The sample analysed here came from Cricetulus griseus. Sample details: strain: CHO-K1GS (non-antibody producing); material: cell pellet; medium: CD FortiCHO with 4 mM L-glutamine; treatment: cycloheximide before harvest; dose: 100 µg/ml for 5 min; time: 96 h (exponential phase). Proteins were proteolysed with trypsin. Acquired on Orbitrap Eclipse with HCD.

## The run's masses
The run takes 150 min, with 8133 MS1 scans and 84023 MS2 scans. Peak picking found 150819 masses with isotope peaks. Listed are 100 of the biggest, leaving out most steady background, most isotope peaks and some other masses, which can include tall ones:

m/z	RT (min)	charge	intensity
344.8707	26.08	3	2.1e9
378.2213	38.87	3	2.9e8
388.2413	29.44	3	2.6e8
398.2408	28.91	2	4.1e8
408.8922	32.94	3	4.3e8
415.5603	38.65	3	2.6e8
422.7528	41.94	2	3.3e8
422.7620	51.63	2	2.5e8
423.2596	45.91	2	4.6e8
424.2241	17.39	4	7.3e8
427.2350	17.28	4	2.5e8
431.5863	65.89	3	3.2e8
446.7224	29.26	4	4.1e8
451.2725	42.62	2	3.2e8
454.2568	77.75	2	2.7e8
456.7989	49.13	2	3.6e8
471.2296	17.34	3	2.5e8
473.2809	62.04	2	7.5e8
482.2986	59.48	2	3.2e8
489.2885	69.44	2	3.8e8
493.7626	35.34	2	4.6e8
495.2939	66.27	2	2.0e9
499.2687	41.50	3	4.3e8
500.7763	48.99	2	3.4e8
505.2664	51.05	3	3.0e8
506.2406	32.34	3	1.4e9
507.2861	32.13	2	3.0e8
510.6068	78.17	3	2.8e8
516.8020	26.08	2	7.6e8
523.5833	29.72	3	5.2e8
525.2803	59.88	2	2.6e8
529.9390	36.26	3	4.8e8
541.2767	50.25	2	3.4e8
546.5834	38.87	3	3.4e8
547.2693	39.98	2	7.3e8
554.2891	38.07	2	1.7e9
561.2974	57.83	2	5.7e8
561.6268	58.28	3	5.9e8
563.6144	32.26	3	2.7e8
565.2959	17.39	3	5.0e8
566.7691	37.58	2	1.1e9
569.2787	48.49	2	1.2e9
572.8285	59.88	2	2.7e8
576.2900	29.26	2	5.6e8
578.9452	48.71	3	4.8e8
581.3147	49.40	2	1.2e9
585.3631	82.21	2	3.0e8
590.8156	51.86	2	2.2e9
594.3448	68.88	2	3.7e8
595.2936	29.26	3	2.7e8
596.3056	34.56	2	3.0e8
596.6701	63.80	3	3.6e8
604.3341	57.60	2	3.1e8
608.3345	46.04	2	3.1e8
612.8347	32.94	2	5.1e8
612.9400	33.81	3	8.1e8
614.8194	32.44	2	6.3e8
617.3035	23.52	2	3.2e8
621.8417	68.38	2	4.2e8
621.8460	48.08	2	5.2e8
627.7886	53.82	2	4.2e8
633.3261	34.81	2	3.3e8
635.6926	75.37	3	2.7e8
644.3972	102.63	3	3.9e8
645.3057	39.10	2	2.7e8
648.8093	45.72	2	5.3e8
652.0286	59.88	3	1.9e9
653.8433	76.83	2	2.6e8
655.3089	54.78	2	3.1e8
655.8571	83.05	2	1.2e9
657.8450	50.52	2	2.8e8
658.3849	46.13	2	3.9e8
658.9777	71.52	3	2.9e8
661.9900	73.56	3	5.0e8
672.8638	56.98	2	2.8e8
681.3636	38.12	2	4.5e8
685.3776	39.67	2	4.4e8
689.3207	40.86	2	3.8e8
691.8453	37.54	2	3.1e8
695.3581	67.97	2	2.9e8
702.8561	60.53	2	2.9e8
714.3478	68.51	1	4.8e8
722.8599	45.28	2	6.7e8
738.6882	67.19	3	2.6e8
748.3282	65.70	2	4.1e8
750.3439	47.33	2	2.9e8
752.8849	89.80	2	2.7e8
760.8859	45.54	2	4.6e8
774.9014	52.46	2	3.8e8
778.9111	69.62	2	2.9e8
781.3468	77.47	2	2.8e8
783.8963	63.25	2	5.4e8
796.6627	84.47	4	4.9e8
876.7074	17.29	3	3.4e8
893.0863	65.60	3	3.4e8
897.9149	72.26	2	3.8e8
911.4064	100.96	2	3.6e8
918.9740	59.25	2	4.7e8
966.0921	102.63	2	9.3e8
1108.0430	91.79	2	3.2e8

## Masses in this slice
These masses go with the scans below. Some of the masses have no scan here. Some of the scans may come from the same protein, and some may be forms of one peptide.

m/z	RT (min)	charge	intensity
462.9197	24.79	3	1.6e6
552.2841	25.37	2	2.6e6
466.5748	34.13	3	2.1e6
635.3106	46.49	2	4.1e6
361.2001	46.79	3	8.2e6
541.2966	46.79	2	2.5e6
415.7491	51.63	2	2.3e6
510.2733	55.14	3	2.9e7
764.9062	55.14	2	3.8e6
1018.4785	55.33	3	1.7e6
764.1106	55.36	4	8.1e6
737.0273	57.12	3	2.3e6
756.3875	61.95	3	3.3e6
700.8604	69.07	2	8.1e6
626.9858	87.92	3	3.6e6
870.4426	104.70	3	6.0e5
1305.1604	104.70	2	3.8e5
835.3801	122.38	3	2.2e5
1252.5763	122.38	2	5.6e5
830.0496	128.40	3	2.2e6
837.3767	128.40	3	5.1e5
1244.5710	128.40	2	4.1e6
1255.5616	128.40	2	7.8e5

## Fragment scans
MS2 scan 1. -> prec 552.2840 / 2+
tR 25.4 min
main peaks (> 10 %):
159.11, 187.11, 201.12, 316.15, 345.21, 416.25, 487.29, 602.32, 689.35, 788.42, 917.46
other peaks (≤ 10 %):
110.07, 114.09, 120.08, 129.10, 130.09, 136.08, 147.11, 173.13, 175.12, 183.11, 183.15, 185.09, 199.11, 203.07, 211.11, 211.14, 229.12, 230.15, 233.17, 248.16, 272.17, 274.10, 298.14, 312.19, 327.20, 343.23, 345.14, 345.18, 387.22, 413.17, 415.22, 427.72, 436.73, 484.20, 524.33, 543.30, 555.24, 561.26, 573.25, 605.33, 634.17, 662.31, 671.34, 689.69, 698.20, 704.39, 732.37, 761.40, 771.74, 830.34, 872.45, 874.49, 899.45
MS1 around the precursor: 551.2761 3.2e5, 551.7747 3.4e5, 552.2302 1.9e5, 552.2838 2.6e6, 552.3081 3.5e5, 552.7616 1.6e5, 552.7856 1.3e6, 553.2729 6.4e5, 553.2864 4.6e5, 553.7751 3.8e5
Explained peaks:
147.11,y1
248.16,y2
345.21,y3
416.25,y4
487.29,y5
602.32,y6
689.35,y7
345.18,y7^2
788.42,y8
917.46,y9
187.11,b2
316.15,b3
415.22,b4
129.10,y1-H2O
130.09,y1-NH3
230.15,y2-H2O
327.20,y3-H2O
671.34,y7-H2O
899.45,y9-H2O
298.14,b3-H2O
159.11,a2
387.22,a4
199.11,int(PT)
201.12,int(VE-CO)
203.07,int(SD)
211.11,int(VE-H2O)
229.12,int(VE)
274.10,int(SDA)
345.14,int(SDAA)
Candidate peptides:
- SVEVSDAAPTK - 0.99

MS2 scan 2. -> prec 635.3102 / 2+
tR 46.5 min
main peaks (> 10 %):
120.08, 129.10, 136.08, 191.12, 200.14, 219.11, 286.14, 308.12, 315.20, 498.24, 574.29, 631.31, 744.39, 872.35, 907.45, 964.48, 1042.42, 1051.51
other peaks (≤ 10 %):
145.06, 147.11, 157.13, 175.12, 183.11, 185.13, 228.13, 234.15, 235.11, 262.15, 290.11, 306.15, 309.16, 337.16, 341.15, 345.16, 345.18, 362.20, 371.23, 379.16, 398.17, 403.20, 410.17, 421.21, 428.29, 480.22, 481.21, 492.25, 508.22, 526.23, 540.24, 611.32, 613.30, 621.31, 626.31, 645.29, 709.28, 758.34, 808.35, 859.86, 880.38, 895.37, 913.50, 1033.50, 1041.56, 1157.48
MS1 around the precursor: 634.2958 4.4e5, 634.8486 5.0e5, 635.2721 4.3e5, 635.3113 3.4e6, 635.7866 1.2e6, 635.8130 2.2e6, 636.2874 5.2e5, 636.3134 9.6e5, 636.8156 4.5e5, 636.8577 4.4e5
Explained peaks:
147.11,y1
234.15,y2
362.20,y3
574.29,y5
631.31,y6
744.39,y7
907.45,y8
964.48,y9
1051.51,y10
219.11,b2
306.15,b3
526.23,b5
129.10,y1-H2O
345.18,y3-NH3
613.30,y6-H2O
1033.50,y10-H2O
345.16,b4-H2O
508.22,b5-H2O
621.31,b6-H2O
191.12,a2
498.24,a5
626.31,precursor-H2O^2
145.06,int(SG)
235.11,int(FS)
290.11,int(SGY-H2O)
308.12,int(SGY)
341.15,int(PDQ)
398.17,int(GPDQ)
421.21,int(SGYL)
120.08,imm F
136.08,imm Y
Candidate peptides:
- AFSGYLGPDQSK - 0.99

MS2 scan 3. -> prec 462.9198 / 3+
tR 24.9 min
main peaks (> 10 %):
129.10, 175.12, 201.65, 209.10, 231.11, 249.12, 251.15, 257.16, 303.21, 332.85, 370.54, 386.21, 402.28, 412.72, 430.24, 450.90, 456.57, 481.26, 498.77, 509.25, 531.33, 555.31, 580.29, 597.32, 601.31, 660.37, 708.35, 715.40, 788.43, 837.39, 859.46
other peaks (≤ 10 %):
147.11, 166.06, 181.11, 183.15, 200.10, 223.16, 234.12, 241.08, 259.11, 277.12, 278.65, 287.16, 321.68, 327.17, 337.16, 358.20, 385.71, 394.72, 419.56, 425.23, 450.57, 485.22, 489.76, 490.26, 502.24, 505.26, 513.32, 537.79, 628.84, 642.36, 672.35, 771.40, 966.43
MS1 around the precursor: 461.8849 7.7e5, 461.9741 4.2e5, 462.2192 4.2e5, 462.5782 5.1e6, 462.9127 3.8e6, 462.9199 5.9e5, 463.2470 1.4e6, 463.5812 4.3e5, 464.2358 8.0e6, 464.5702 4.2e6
Explained peaks:
147.11,y1
505.26,y5
715.40,y7
358.20,y7^2
580.29,y11^2
502.24,b4
601.31,b5
672.35,b6
129.10,y1-H2O
209.10,y4-NH3^2
485.22,b4-NH3
Candidate peptides:
- KVC[Carbamidomethyl]NVAPIAGETK - 0.90

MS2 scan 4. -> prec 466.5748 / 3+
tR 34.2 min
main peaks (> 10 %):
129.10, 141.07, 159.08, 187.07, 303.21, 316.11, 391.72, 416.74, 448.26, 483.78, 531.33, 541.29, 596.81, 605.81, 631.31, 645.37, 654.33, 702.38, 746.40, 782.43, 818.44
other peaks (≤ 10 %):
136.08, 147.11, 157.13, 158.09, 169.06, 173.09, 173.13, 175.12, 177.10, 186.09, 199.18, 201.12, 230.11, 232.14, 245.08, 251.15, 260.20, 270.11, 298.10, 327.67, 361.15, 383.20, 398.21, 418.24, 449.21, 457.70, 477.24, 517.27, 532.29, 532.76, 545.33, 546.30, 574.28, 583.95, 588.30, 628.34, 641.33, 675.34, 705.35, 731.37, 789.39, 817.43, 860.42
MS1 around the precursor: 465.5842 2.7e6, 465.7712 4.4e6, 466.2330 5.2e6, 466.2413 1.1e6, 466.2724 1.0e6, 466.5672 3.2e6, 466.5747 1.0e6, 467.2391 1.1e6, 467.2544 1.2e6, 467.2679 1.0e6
Against scan 2, the neutral mass is about 128.10 Da heavier. The peaks in common include scan 2's y1, y5 and y6. Shifted by that mass: that scan's b5 to 654.33 (b6 here).
Explained peaks:
147.11,y1
574.28,y5
631.31,y6
654.33,b6
327.67,b6^2
129.10,y1-H2O
173.09,y3-NH3^2
230.11,y4-H2O^2
136.08,imm Y
Candidate peptides:
- KAFSGYLGPDQSK - 0.90
Probably mixed in: DAEDALHNLDRK, 3+, precursor 466.23. Ions: b2 187.07, y2 303.21, b3 316.11, y3 418.24, y4 531.33, y5 645.37, y6 782.43

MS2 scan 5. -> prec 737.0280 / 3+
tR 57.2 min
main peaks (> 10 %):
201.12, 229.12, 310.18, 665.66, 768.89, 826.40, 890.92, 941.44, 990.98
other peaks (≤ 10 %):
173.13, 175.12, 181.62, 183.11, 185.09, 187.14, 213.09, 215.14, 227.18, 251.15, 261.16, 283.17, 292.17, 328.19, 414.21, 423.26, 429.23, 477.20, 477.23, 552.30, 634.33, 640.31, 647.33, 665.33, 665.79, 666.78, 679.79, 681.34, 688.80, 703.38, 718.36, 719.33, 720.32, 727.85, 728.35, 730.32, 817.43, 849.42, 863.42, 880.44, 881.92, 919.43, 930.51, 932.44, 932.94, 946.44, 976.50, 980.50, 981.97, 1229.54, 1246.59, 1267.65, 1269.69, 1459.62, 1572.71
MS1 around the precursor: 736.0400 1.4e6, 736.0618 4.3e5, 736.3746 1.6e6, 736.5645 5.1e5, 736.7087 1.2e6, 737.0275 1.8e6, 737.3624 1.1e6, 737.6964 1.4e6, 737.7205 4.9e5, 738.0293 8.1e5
Explained peaks:
310.18,y2
423.26,y3
552.30,y4
681.34,y5
880.44,y7
640.31,y10^2
718.36,y12^2
768.89,y13^2
826.40,y14^2
890.92,y15^2
941.44,y16^2
990.98,y17^2
229.12,b2
328.19,b3
429.23,b4
292.17,y2-H2O
863.42,y7-NH3
881.92,y15-H2O^2
932.44,y16-H2O^2
932.94,y16-NH3^2
981.97,y17-H2O^2
201.12,a2
Candidate peptides:
- DLVTEDTGVRNEAQEEIYK - 0.99
Probably mixed in: IHYVGQNEPELLVAHAYTR, 3+, precursor 737.39. Ions: y1 175.12, b2 251.15, b3 414.21, y5 647.33, y7 817.43, y8 930.51, y11 1269.69

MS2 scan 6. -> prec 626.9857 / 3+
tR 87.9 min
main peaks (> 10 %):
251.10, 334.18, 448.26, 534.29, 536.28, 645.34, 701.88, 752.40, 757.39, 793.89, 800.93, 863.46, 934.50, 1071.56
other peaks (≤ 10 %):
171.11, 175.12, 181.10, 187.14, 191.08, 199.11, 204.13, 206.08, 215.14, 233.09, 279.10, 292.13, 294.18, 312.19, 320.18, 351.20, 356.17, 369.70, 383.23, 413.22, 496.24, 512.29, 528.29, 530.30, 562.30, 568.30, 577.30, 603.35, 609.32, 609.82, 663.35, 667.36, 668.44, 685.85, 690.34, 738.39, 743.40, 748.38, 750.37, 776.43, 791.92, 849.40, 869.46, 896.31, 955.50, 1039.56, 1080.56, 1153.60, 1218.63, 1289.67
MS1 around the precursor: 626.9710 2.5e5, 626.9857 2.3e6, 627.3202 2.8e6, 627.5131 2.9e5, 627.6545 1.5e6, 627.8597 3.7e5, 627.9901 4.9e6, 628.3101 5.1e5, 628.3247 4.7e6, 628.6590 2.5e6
Explained peaks:
204.13,y2
351.20,y3
448.26,y4
562.30,y5
663.35,y6
776.43,y7
863.46,y8
934.50,y9
1071.56,y10
536.28,y10^2
1218.63,y11
609.82,y11^2
1289.67,y12
645.34,y12^2
701.88,y13^2
752.40,y14^2
800.93,y15^2
534.29,y15^3
279.10,b2
743.40,y14-H2O^2
791.92,y15-H2O^2
251.10,a2
171.11,int(PT-CO)
181.10,int(PT-H2O)
187.14,int(TL-CO)
199.11,int(PT)
215.14,int(TL)
294.18,int(PTL-H2O)
312.19,int(PTL)
356.17,int(AFH)
383.23,int(PTLA)
530.30,int(PTLAF)
667.36,int(PTLAFH)
Candidate peptides:
- DYPTLAFHASLTNPFGK - 0.99

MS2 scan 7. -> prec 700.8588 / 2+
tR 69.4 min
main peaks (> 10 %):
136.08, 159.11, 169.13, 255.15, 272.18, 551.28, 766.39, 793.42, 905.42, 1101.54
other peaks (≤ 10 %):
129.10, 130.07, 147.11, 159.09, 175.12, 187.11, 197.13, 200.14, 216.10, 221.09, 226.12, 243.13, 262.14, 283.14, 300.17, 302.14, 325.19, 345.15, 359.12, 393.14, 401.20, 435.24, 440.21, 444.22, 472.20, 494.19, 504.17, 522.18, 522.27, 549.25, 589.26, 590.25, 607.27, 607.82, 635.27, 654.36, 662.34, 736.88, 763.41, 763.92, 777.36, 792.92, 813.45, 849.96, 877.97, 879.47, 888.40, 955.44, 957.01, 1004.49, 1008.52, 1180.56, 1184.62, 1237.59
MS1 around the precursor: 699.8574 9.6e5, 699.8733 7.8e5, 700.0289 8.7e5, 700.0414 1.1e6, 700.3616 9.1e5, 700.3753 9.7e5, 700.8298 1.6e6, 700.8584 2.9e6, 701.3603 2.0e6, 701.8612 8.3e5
Explained peaks:
147.11,y1
262.14,y2
549.25,y5
662.34,y6
777.36,y7
905.42,y8
1004.49,y9
1101.54,y10
551.28,y10^2
607.82,y11^2
300.17,b2
129.10,y1-H2O
888.40,y8-NH3
1237.59,b11-NH3
272.18,a2
325.19,int(PVQ)
401.20,int(LGTE)
440.21,int(PVQD)
159.09,imm W
Candidate peptides:
- WLPVQDLGTEDK - 0.99
Probably mixed in: YGGDEIPFSPYR, 2+, precursor 700.83. Ions: y1 175.12, b2 221.09, b4 393.14, y3 435.24, b5 522.18, y4 522.27, b6 635.27, y6 766.39, y7 879.47, y8 1008.52, y10 1180.56

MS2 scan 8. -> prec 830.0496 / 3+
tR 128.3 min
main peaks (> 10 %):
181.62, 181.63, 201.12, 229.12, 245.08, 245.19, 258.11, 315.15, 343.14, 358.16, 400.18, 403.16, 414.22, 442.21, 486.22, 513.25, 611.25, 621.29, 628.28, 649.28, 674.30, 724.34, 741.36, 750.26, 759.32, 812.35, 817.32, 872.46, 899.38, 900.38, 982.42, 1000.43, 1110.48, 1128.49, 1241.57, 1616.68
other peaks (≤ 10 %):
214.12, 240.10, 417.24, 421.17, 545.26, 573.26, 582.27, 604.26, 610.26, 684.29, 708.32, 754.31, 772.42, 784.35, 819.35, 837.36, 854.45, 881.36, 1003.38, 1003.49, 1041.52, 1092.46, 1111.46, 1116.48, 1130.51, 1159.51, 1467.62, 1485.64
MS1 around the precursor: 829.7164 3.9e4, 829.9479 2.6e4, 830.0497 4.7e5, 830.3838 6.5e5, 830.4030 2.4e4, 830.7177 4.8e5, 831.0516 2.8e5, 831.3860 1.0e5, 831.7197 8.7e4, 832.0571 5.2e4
Explained peaks:
245.19,y2
872.46,y8
1003.49,y9
229.12,b2
358.16,b3
486.22,b4
649.28,b5
812.35,b6
899.38,b7
1000.43,b8
1128.49,b9
1241.57,b10
1485.64,b12
1616.68,b13
854.45,y8-H2O
881.36,b7-H2O
982.42,b8-H2O
1110.48,b9-H2O
1111.46,b9-NH3
1467.62,b12-H2O
201.12,a2
621.29,a5
784.35,a6
214.12,int(NV)
240.10,int(EQ-H2O)
245.08,int(DE)
258.11,int(EQ)
343.14,int(PMN)
400.18,int(NVAD)
403.16,int(EQY-H2O)
421.17,int(EQY)
442.21,int(PMNV)
513.25,int(PMNVA)
628.28,int(PMNVAD)
Candidate peptides:
- DIEQYYSTQIDEMPMNVADLI - 0.99

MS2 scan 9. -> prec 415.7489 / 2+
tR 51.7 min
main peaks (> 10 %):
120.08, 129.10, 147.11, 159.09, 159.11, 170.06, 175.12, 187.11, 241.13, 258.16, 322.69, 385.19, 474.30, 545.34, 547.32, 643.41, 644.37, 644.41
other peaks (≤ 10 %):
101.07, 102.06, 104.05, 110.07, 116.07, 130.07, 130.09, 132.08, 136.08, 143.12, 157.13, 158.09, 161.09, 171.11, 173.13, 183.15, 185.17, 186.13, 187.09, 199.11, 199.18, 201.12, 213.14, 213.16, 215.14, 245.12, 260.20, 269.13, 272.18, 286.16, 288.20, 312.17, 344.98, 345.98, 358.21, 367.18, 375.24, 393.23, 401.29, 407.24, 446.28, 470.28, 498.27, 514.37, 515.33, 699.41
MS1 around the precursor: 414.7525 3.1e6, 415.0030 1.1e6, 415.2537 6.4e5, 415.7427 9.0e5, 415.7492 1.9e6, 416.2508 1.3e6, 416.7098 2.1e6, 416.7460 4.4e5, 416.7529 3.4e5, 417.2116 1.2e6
Explained peaks:
175.12,y1
375.24,y3
474.30,y4
545.34,y5
644.41,y6
286.16,b2
158.09,y1-NH3
245.12,y2-NH3
358.21,y3-NH3
258.16,a2
407.24,precursor-NH3^2
159.09,imm W
Candidate peptides:
- WVAVLSR - 0.99

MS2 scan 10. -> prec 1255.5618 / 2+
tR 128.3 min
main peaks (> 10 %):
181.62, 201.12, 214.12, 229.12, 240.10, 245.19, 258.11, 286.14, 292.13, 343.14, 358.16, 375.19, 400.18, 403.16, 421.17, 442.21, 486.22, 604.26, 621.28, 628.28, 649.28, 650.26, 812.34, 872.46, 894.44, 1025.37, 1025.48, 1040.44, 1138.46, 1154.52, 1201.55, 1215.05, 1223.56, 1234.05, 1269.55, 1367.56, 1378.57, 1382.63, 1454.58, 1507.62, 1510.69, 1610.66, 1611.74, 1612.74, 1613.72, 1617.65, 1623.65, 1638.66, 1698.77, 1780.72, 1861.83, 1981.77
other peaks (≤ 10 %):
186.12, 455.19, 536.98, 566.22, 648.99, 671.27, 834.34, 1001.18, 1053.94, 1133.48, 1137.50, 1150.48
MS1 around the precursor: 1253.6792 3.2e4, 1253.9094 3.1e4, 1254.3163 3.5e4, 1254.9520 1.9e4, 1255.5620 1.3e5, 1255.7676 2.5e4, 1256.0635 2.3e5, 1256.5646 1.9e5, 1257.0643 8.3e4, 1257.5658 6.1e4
Compared with scan 8, this peptide measures about 21.98 Da heavier. Recurring here: scan 8's b2, b3, b4, b5, b6, y2 and y8. Moved by the same mass: scan 8's b12 to 1507.62, b13 to 1638.66.
Explained peaks:
245.19,y2
872.46,y8
1154.52,y10
1269.55,y11
1382.63,y12
1510.69,y13
1611.74,y14
1698.77,y15
1861.83,y16
229.12,b2
358.16,b3
486.22,b4
649.28,b5
812.34,b6
1507.62,b12
1638.66,b13
1137.50,y10-NH3
1223.56,b10-H2O
201.12,a2
1610.66,a13
186.12,int(NV-CO)
214.12,int(NV)
240.10,int(EQ-H2O)
258.11,int(EQ)
286.14,int(VAD)
292.13,int(QY)
343.14,int(PMN)
400.18,int(NVAD)
403.16,int(EQY-H2O)
421.17,int(EQY)
442.21,int(PMNV)
455.19,int(QYY)
628.28,int(PMNVAD)
1612.74,y14 iso1
Candidate peptides:
- DIEQYYSTQIDEMPMNVADLI with a sodium ion in place of a proton (+21.982 Da); the site is not settled - 0.90

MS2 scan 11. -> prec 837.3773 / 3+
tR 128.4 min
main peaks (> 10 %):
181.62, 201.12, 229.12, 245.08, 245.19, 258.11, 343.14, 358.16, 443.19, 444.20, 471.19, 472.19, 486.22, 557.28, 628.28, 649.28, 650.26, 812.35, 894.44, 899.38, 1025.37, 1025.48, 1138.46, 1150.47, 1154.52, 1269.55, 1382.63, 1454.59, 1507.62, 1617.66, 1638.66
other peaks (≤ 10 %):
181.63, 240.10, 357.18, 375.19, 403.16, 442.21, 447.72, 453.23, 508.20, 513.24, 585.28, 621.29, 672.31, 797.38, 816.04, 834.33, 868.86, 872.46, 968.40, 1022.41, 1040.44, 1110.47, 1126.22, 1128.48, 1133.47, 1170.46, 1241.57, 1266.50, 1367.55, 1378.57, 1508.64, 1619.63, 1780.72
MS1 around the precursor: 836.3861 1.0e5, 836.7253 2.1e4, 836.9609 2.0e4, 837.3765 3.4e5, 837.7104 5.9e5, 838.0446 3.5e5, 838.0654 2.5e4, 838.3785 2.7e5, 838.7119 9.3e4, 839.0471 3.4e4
Same neutral mass as scan 10, in a different charge state and at about the same time. A modification may sit on another residue here, which would move the fragments between the two sites. Shared peaks include scan 10's b3, b4, b5, b6, y2, y10, y11 and y12.
Explained peaks:
245.19,y2
453.23,y4
797.38,y7
894.44,y8
1025.48,y9
1154.52,y10
1269.55,y11
1382.63,y12
229.12,b2
358.16,b3
486.22,b4
649.28,b5
812.35,b6
899.38,b7
1128.48,b9
1241.57,b10
1110.47,b9-H2O
201.12,a2
621.29,a5
240.10,int(EQ-H2O)
245.08,int(DE)
258.11,int(EQ)
343.14,int(PMN)
357.18,int(QID)
442.21,int(PMNV)
650.26,int(PMNVAD[Cation:Na])
Candidate peptides:
- DIEQYYSTQIDEMPMNVADLI with a sodium ion in place of a proton (+21.982 Da) (unlocalised) - 0.90

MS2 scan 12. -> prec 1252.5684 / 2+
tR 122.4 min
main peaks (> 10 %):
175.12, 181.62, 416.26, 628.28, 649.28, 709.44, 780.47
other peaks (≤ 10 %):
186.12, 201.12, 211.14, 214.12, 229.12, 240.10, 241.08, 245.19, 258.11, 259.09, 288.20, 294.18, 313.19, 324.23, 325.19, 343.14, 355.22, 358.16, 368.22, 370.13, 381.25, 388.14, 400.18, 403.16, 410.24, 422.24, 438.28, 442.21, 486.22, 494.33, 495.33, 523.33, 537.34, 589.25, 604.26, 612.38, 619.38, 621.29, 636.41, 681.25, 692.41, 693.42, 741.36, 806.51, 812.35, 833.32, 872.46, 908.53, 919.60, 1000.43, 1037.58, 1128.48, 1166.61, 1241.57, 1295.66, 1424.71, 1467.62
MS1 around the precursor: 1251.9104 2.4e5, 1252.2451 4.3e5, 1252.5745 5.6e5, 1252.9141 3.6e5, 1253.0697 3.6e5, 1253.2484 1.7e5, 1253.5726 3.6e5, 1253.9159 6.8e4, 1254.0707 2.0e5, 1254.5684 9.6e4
Relative to scan 8, the neutral mass is about 16.00 Da heavier. The peaks in common include that scan's b4, b5, b6, b8, b9, b10, y2 and y8.
Explained peaks:
245.19,y2
872.46,y8
229.12,b2
358.16,b3
486.22,b4
649.28,b5
812.35,b6
1000.43,b8
1128.48,b9
1241.57,b10
1467.62,b12-H2O
201.12,a2
621.29,a5
Candidate peptides:
- DIEQYYSTQIDEM[Oxidation]PMNVADLI - 0.98

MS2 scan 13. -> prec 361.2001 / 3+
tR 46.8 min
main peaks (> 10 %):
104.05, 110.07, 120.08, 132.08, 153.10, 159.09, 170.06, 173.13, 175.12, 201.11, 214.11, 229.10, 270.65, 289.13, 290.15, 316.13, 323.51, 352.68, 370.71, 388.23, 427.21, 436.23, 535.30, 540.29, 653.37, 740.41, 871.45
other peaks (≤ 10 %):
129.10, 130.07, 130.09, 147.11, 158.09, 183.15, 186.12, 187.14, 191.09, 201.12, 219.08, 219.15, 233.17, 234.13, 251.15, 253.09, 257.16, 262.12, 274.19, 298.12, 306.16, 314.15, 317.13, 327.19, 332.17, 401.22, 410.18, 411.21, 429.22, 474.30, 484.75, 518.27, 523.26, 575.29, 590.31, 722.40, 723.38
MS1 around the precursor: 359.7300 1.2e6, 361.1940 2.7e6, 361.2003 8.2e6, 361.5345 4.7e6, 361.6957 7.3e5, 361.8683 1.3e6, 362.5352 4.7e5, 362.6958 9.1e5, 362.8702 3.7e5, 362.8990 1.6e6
Explained peaks:
175.12,y1
290.15,y2
427.21,y3
214.11,y3^2
540.29,y4
270.65,y4^2
653.37,y5
327.19,y5^2
740.41,y6
370.71,y6^2
871.45,y7
436.23,y7^2
484.75,y8^2
323.51,y8^3
429.22,b4
158.09,y1-NH3
410.18,y3-NH3
523.26,y4-NH3
722.40,y6-H2O
723.38,y6-NH3
411.21,b4-H2O
183.15,a2
401.22,a4
173.13,int(SL-CO)
191.09,int(MS-CO)
201.11,int(PM-CO)
201.12,int(SL)
219.08,int(MS)
229.10,int(PM)
251.15,int(LH)
253.09,int(HD)
298.12,int(PMS-H2O)
314.15,int(MSL-H2O)
316.13,int(PMS)
332.17,int(MSL)
104.05,imm M
110.07,imm H
Candidate peptides:
- LPMSLLHDR - 0.99

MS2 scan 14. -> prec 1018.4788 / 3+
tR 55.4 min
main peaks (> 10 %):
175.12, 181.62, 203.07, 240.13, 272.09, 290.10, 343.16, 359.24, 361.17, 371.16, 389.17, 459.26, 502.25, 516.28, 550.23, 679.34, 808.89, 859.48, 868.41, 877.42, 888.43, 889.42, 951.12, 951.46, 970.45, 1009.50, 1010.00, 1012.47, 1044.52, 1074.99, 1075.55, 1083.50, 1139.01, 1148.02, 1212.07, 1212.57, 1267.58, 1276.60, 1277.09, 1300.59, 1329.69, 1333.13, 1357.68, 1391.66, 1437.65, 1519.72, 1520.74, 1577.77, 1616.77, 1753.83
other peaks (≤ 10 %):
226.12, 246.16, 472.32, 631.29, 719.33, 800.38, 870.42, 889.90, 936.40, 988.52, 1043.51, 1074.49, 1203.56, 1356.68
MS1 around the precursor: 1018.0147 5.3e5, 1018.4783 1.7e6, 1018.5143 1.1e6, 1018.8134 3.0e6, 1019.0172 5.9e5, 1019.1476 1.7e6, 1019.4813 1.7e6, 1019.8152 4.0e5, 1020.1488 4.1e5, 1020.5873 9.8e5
Explained peaks:
175.12,y1
246.16,y2
359.24,y3
472.32,y4
859.48,y7
988.52,y8
1075.55,y9
1391.66,y12
1519.72,y13
1616.77,y14
808.89,y14^2
1753.83,y15
877.42,y15^2
970.45,y17^2
1083.50,y19^2
1148.02,y20^2
1212.07,y21^2
1333.13,y23^2
951.12,y25^3
203.07,b2
290.10,b3
389.17,b4
502.25,b5
631.29,b6
888.43,b8
1300.59,b12
1437.65,b13
719.33,b13^2
800.38,y14-NH3^2
868.41,y15-H2O^2
1074.49,y19-H2O^2
1074.99,y19-NH3^2
1139.01,y20-H2O^2
1203.56,y21-NH3^2
1267.58,y22-H2O^2
272.09,b3-H2O
371.16,b4-H2O
870.42,b8-H2O
361.17,a4
1012.47,precursor-H2O^3
226.12,int(PQ)
550.23,int(PEADH)
951.46,y25^3 iso1
1212.57,y21^2 iso1
1520.74,y13 iso1
Candidate peptides:
- SDSVIEKEPEADHPQDSNSEMQQILAR - 0.99

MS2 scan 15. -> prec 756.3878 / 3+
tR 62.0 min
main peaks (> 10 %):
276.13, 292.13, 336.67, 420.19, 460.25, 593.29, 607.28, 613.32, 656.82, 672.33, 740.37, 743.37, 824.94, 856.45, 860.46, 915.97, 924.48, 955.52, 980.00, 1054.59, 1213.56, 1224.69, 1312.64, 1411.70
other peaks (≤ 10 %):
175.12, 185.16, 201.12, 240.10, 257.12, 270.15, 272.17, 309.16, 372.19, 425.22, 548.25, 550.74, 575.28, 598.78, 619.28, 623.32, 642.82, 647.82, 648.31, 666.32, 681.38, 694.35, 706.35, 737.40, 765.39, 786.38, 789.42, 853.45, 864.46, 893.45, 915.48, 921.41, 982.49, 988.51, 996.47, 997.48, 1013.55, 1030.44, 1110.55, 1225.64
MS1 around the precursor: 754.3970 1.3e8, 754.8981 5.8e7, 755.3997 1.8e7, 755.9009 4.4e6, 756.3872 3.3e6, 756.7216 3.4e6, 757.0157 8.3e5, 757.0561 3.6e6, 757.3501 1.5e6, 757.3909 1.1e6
Explained peaks:
175.12,y1
272.17,y2
460.25,y4
575.28,y5
672.33,y6
336.67,y6^2
743.37,y7
372.19,y7^2
856.45,y8
955.52,y9
1054.59,y10
1224.69,y12
681.38,y13^2
789.42,y15^2
824.94,y16^2
860.46,y17^2
924.48,y18^2
988.51,y19^2
292.13,b3
420.19,b4
548.25,b5
619.28,b6
550.74,b11^2
1213.56,b12
607.28,b12^2
1312.64,b13
656.82,b13^2
1411.70,b14
706.35,b14^2
915.48,y18-H2O^2
915.97,y18-NH3^2
980.00,y19-NH3^2
598.78,b12-NH3^2
648.31,b13-NH3^2
257.12,int(QQ)
276.13,int(FQ)
Candidate peptides:
- SGFQQAASEHGLVVIAPDTSPR - 0.99

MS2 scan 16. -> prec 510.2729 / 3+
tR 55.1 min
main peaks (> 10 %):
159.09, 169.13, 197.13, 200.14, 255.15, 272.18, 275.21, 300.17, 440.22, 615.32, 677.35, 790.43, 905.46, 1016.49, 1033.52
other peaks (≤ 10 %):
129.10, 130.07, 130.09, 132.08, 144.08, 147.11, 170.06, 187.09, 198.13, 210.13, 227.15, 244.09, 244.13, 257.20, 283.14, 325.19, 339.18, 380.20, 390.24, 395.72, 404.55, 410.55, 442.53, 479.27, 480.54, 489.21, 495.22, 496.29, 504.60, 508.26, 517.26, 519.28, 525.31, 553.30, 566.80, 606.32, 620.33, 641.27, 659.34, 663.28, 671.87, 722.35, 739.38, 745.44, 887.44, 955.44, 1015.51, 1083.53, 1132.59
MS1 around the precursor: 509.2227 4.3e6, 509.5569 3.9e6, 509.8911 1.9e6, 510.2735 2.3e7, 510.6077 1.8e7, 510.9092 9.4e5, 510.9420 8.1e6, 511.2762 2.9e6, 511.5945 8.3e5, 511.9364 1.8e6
Against scan 7, the neutral mass is about 128.09 Da heavier. The peaks in common include that scan's b2 and y1. Shifted by that mass: scan 7's y2 to 390.24 (y3 here), y5 to 677.35 (y6 here), y6 to 790.43 (y7 here), y7 to 905.46 (y8 here), y8 to 1033.52 (y9 here).
Explained peaks:
147.11,y1
275.21,y2
390.24,y3
519.28,y4
620.33,y5
677.35,y6
339.18,y6^2
790.43,y7
395.72,y7^2
905.46,y8
1033.52,y9
517.26,y9^2
1132.59,y10
566.80,y10^2
615.32,y11^2
410.55,y11^3
671.87,y12^2
300.17,b2
496.29,b4
739.38,b6
129.10,y1-H2O
130.09,y1-NH3
257.20,y2-H2O
659.34,y6-H2O
1015.51,y9-H2O
1016.49,y9-NH3
508.26,y9-H2O^2
606.32,y11-H2O^2
722.35,b6-NH3
272.18,a2
504.60,precursor-NH3^3
169.13,int(PV-CO)
197.13,int(PV)
244.09,int(QD)
244.13,int(DK)
325.19,int(PVQ)
440.22,int(PVQD)
553.30,int(PVQDL)
159.09,imm W
Candidate peptides:
- WLPVQDLGTEDKK - 0.99

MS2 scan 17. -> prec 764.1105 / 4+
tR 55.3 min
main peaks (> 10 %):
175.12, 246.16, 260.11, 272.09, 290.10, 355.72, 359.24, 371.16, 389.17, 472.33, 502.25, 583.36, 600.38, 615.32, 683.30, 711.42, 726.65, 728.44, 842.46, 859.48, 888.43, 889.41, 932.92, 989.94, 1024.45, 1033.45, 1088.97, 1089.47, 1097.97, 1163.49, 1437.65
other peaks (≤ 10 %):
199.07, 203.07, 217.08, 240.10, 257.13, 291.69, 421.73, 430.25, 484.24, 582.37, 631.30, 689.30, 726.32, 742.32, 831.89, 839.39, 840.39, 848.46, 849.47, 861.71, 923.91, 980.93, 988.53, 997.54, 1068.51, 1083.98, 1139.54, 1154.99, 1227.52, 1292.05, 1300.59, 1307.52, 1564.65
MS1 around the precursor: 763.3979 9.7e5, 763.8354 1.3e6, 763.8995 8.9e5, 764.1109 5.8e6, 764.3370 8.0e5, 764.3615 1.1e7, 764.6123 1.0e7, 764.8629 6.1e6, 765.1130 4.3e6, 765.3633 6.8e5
The same neutral mass as scan 14, in a different charge state and at about the same time. The peaks in common include scan 14's b12, b13, y1, y2, y3, y4, y7 and y8.
Explained peaks:
175.12,y1
246.16,y2
359.24,y3
472.33,y4
600.38,y5
728.44,y6
859.48,y7
430.25,y7^2
988.53,y8
203.07,b2
290.10,b3
389.17,b4
502.25,b5
631.30,b6
888.43,b8
1300.59,b12
1437.65,b13
831.89,b15^2
932.92,b17^2
989.94,b18^2
1033.45,b19^2
689.30,b19^3
1097.97,b20^2
1163.49,b21^2
1227.52,b22^2
583.36,y5-NH3
711.42,y6-NH3
842.46,y7-NH3
421.73,y7-NH3^2
272.09,b3-H2O
371.16,b4-H2O
484.24,b5-H2O
923.91,b17-H2O^2
980.93,b18-H2O^2
1024.45,b19-H2O^2
1088.97,b20-H2O^2
1089.47,b20-NH3^2
1154.99,b21-NH3^2
199.07,int(SE-H2O)
217.08,int(SE)
257.13,int(QQ)
260.11,int(MQ)
Candidate peptides:
- SDSVIEKEPEADHPQDSNSEMQQILAR - 0.99

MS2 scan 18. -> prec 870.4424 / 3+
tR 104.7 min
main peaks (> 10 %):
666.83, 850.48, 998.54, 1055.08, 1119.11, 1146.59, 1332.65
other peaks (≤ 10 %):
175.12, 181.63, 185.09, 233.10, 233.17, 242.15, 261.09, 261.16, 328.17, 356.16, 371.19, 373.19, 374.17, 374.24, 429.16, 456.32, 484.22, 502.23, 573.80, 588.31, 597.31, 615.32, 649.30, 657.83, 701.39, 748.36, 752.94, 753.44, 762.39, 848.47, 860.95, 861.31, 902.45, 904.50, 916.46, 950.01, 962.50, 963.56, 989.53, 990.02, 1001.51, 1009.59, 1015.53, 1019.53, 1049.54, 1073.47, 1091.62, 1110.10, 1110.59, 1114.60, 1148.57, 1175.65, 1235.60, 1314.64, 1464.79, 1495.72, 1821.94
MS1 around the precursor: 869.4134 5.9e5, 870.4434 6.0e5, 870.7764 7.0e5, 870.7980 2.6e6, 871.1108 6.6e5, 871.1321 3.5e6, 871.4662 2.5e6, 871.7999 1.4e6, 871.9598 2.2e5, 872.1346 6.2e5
Explained peaks:
904.50,y8
1019.53,y9
1148.57,y10
1235.60,y11
1332.65,y12
666.83,y12^2
1495.72,y13
748.36,y13^2
261.16,b2
374.24,b3
762.39,b6
916.46,b8
1015.53,b9
1114.60,b10
1001.51,y9-H2O
1314.64,y12-H2O
657.83,y12-H2O^2
233.17,a2
Candidate peptides:
- IFLIDC[Carbamidomethyl]PGVVYPSEDSETDIVLK - 0.99
Probably mixed in: EMIQLPGTRPILDPSNFLGLQDR, 3+, precursor 870.80. Ions: y1 175.12, b2 261.09, b3 374.17, b4 502.23, y5 588.31, b5 615.32, y6 701.39, y7 848.47, y8 962.50, y9 1049.54, y10 1146.59, b13 1464.79

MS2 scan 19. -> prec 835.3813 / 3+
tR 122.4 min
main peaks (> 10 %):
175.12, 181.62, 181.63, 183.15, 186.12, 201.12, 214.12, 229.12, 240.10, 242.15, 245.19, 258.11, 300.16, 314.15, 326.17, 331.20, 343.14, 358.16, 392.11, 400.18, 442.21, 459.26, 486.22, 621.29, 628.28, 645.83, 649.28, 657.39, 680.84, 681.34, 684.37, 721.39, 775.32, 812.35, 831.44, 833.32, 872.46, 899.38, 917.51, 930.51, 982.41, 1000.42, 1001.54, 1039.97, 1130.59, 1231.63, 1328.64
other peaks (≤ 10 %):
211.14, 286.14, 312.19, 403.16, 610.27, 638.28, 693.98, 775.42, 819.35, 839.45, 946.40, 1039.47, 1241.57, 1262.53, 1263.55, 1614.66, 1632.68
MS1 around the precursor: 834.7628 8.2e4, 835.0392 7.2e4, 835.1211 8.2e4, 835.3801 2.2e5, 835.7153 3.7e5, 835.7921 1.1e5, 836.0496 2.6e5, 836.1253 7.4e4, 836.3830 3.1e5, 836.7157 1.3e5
The same neutral mass as scan 12, at another charge and at about the same time. Shared peaks include that scan's b3, b4, b5, b6, b8, b10, y2 and y8.
Explained peaks:
245.19,y2
872.46,y8
229.12,b2
358.16,b3
486.22,b4
649.28,b5
812.35,b6
899.38,b7
1000.42,b8
1241.57,b10
1632.68,b13
982.41,b8-H2O
1614.66,b13-H2O
201.12,a2
621.29,a5
286.14,int(VAD)
343.14,int(PMN)
392.11,int(DEM[Oxidation])
400.18,int(NVAD)
442.21,int(PMNV)
628.28,int(PMNVAD)
Candidate peptides:
- DIEQYYSTQIDEM[Oxidation]PMNVADLI - 0.99
Probably mixed in: DIASEFKEQLQALIPYVLNPSK, 3+, precursor 835.12. Ions: b3 300.16, y3 331.20, y6 657.39, y8 917.51

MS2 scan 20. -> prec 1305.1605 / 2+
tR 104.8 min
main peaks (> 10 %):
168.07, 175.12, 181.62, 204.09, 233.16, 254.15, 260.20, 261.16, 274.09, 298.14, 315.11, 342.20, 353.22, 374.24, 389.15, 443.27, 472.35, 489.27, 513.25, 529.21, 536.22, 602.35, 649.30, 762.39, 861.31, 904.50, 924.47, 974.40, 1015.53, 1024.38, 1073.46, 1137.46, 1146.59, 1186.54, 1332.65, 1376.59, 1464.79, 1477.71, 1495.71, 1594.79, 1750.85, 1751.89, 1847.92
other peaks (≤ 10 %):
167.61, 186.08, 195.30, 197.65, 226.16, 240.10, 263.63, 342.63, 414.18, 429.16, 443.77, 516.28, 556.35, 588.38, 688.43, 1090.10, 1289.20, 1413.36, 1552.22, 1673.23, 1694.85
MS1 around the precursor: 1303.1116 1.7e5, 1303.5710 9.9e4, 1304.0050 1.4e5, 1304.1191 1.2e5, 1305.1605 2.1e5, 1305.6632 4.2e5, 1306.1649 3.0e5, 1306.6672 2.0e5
Same neutral mass as scan 18, in a different charge state and at about the same time. Shared peaks include scan 18's b2, b3, b6, b9, y8, y12 and y13.
Explained peaks:
260.20,y2
472.35,y4
688.43,y6
904.50,y8
1332.65,y12
1495.71,y13
1594.79,y14
1847.92,y17
924.47,y17^2
261.16,b2
374.24,b3
602.35,b5
762.39,b6
1015.53,b9
1477.71,y13-H2O
233.16,a2
254.15,int(PGV)
315.11,int(C[Carbamidomethyl]PG)
342.20,int(LID)
353.22,int(PGVV)
389.15,int(IDC[Carbamidomethyl])
414.18,int(C[Carbamidomethyl]PGV)
429.16,int(PSED)
489.27,int(FLID)
516.28,int(PGVVY)
Candidate peptides:
- IFLIDC[Carbamidomethyl]PGVVYPSEDSETDIVLK - 0.99

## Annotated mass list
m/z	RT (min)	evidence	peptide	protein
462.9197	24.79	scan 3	KVC[Carbamidomethyl]NVAPIAGETK	Gnl2
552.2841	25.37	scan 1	SVEVSDAAPTK	Gnl2
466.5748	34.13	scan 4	KAFSGYLGPDQSK	S-formylglutathione hydrolase (A0A8C2MAB2)
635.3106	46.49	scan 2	AFSGYLGPDQSK	S-formylglutathione hydrolase (A0A8C2MAB2)
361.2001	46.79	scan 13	LPMSLLHDR	Gnl2
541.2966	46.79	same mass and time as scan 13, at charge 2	LPMSLLHDR	Gnl2
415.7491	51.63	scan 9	WVAVLSR	Gnl2
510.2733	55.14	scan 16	WLPVQDLGTEDKK	Spcs1
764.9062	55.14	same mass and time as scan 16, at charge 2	WLPVQDLGTEDKK	Spcs1
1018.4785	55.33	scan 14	SDSVIEKEPEADHPQDSNSEMQQILAR	Gnl2
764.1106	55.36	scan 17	SDSVIEKEPEADHPQDSNSEMQQILAR	Gnl2
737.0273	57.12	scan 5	DLVTEDTGVRNEAQEEIYK	Gnl2
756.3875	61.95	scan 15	SGFQQAASEHGLVVIAPDTSPR	S-formylglutathione hydrolase (A0A8C2MAB2)
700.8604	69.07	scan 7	WLPVQDLGTEDK	Spcs1
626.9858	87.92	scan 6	DYPTLAFHASLTNPFGK	Gnl2
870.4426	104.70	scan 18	IFLIDC[Carbamidomethyl]PGVVYPSEDSETDIVLK	Gnl2
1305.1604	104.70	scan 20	IFLIDC[Carbamidomethyl]PGVVYPSEDSETDIVLK	Gnl2
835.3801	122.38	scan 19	DIEQYYSTQIDEM[Oxidation]PMNVADLI	Eif4a3
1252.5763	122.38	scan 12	DIEQYYSTQIDEM[Oxidation]PMNVADLI	Eif4a3
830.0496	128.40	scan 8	DIEQYYSTQIDEMPMNVADLI	Eif4a3
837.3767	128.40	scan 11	DIEQYYSTQIDEMPMNVADLI plus a sodium ion in place of a proton (+21.982 Da), site not determined	Eif4a3
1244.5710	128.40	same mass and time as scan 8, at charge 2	DIEQYYSTQIDEMPMNVADLI	Eif4a3
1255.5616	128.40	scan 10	DIEQYYSTQIDEMPMNVADLI and a sodium ion in place of a proton (+21.982 Da), position not fixed by the fragments	Eif4a3

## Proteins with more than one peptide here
- Scans 1, 3, 5, 6, 9, 13, 14, 17, 18 and 20: 8 peptides of Nucleolar GTP-binding protein 2 (Gnl2, G3HE17). These scans cover residues 116-124, 181-199, 268-291, 334-346, 357-379, 502-528 and 645-655 of its 730 residues.
- Scans 2, 4 and 15: 3 peptides of S-formylglutathione hydrolase (A0A8C2MAB2). These scans cover residues 75-96 and 196-208 of its 292 residues.
- Scans 7 and 16: 2 peptides of Signal peptidase complex subunit 1 (Spcs1, A0A3L7GUZ6). These scans cover residues 137-149 of its 162 residues.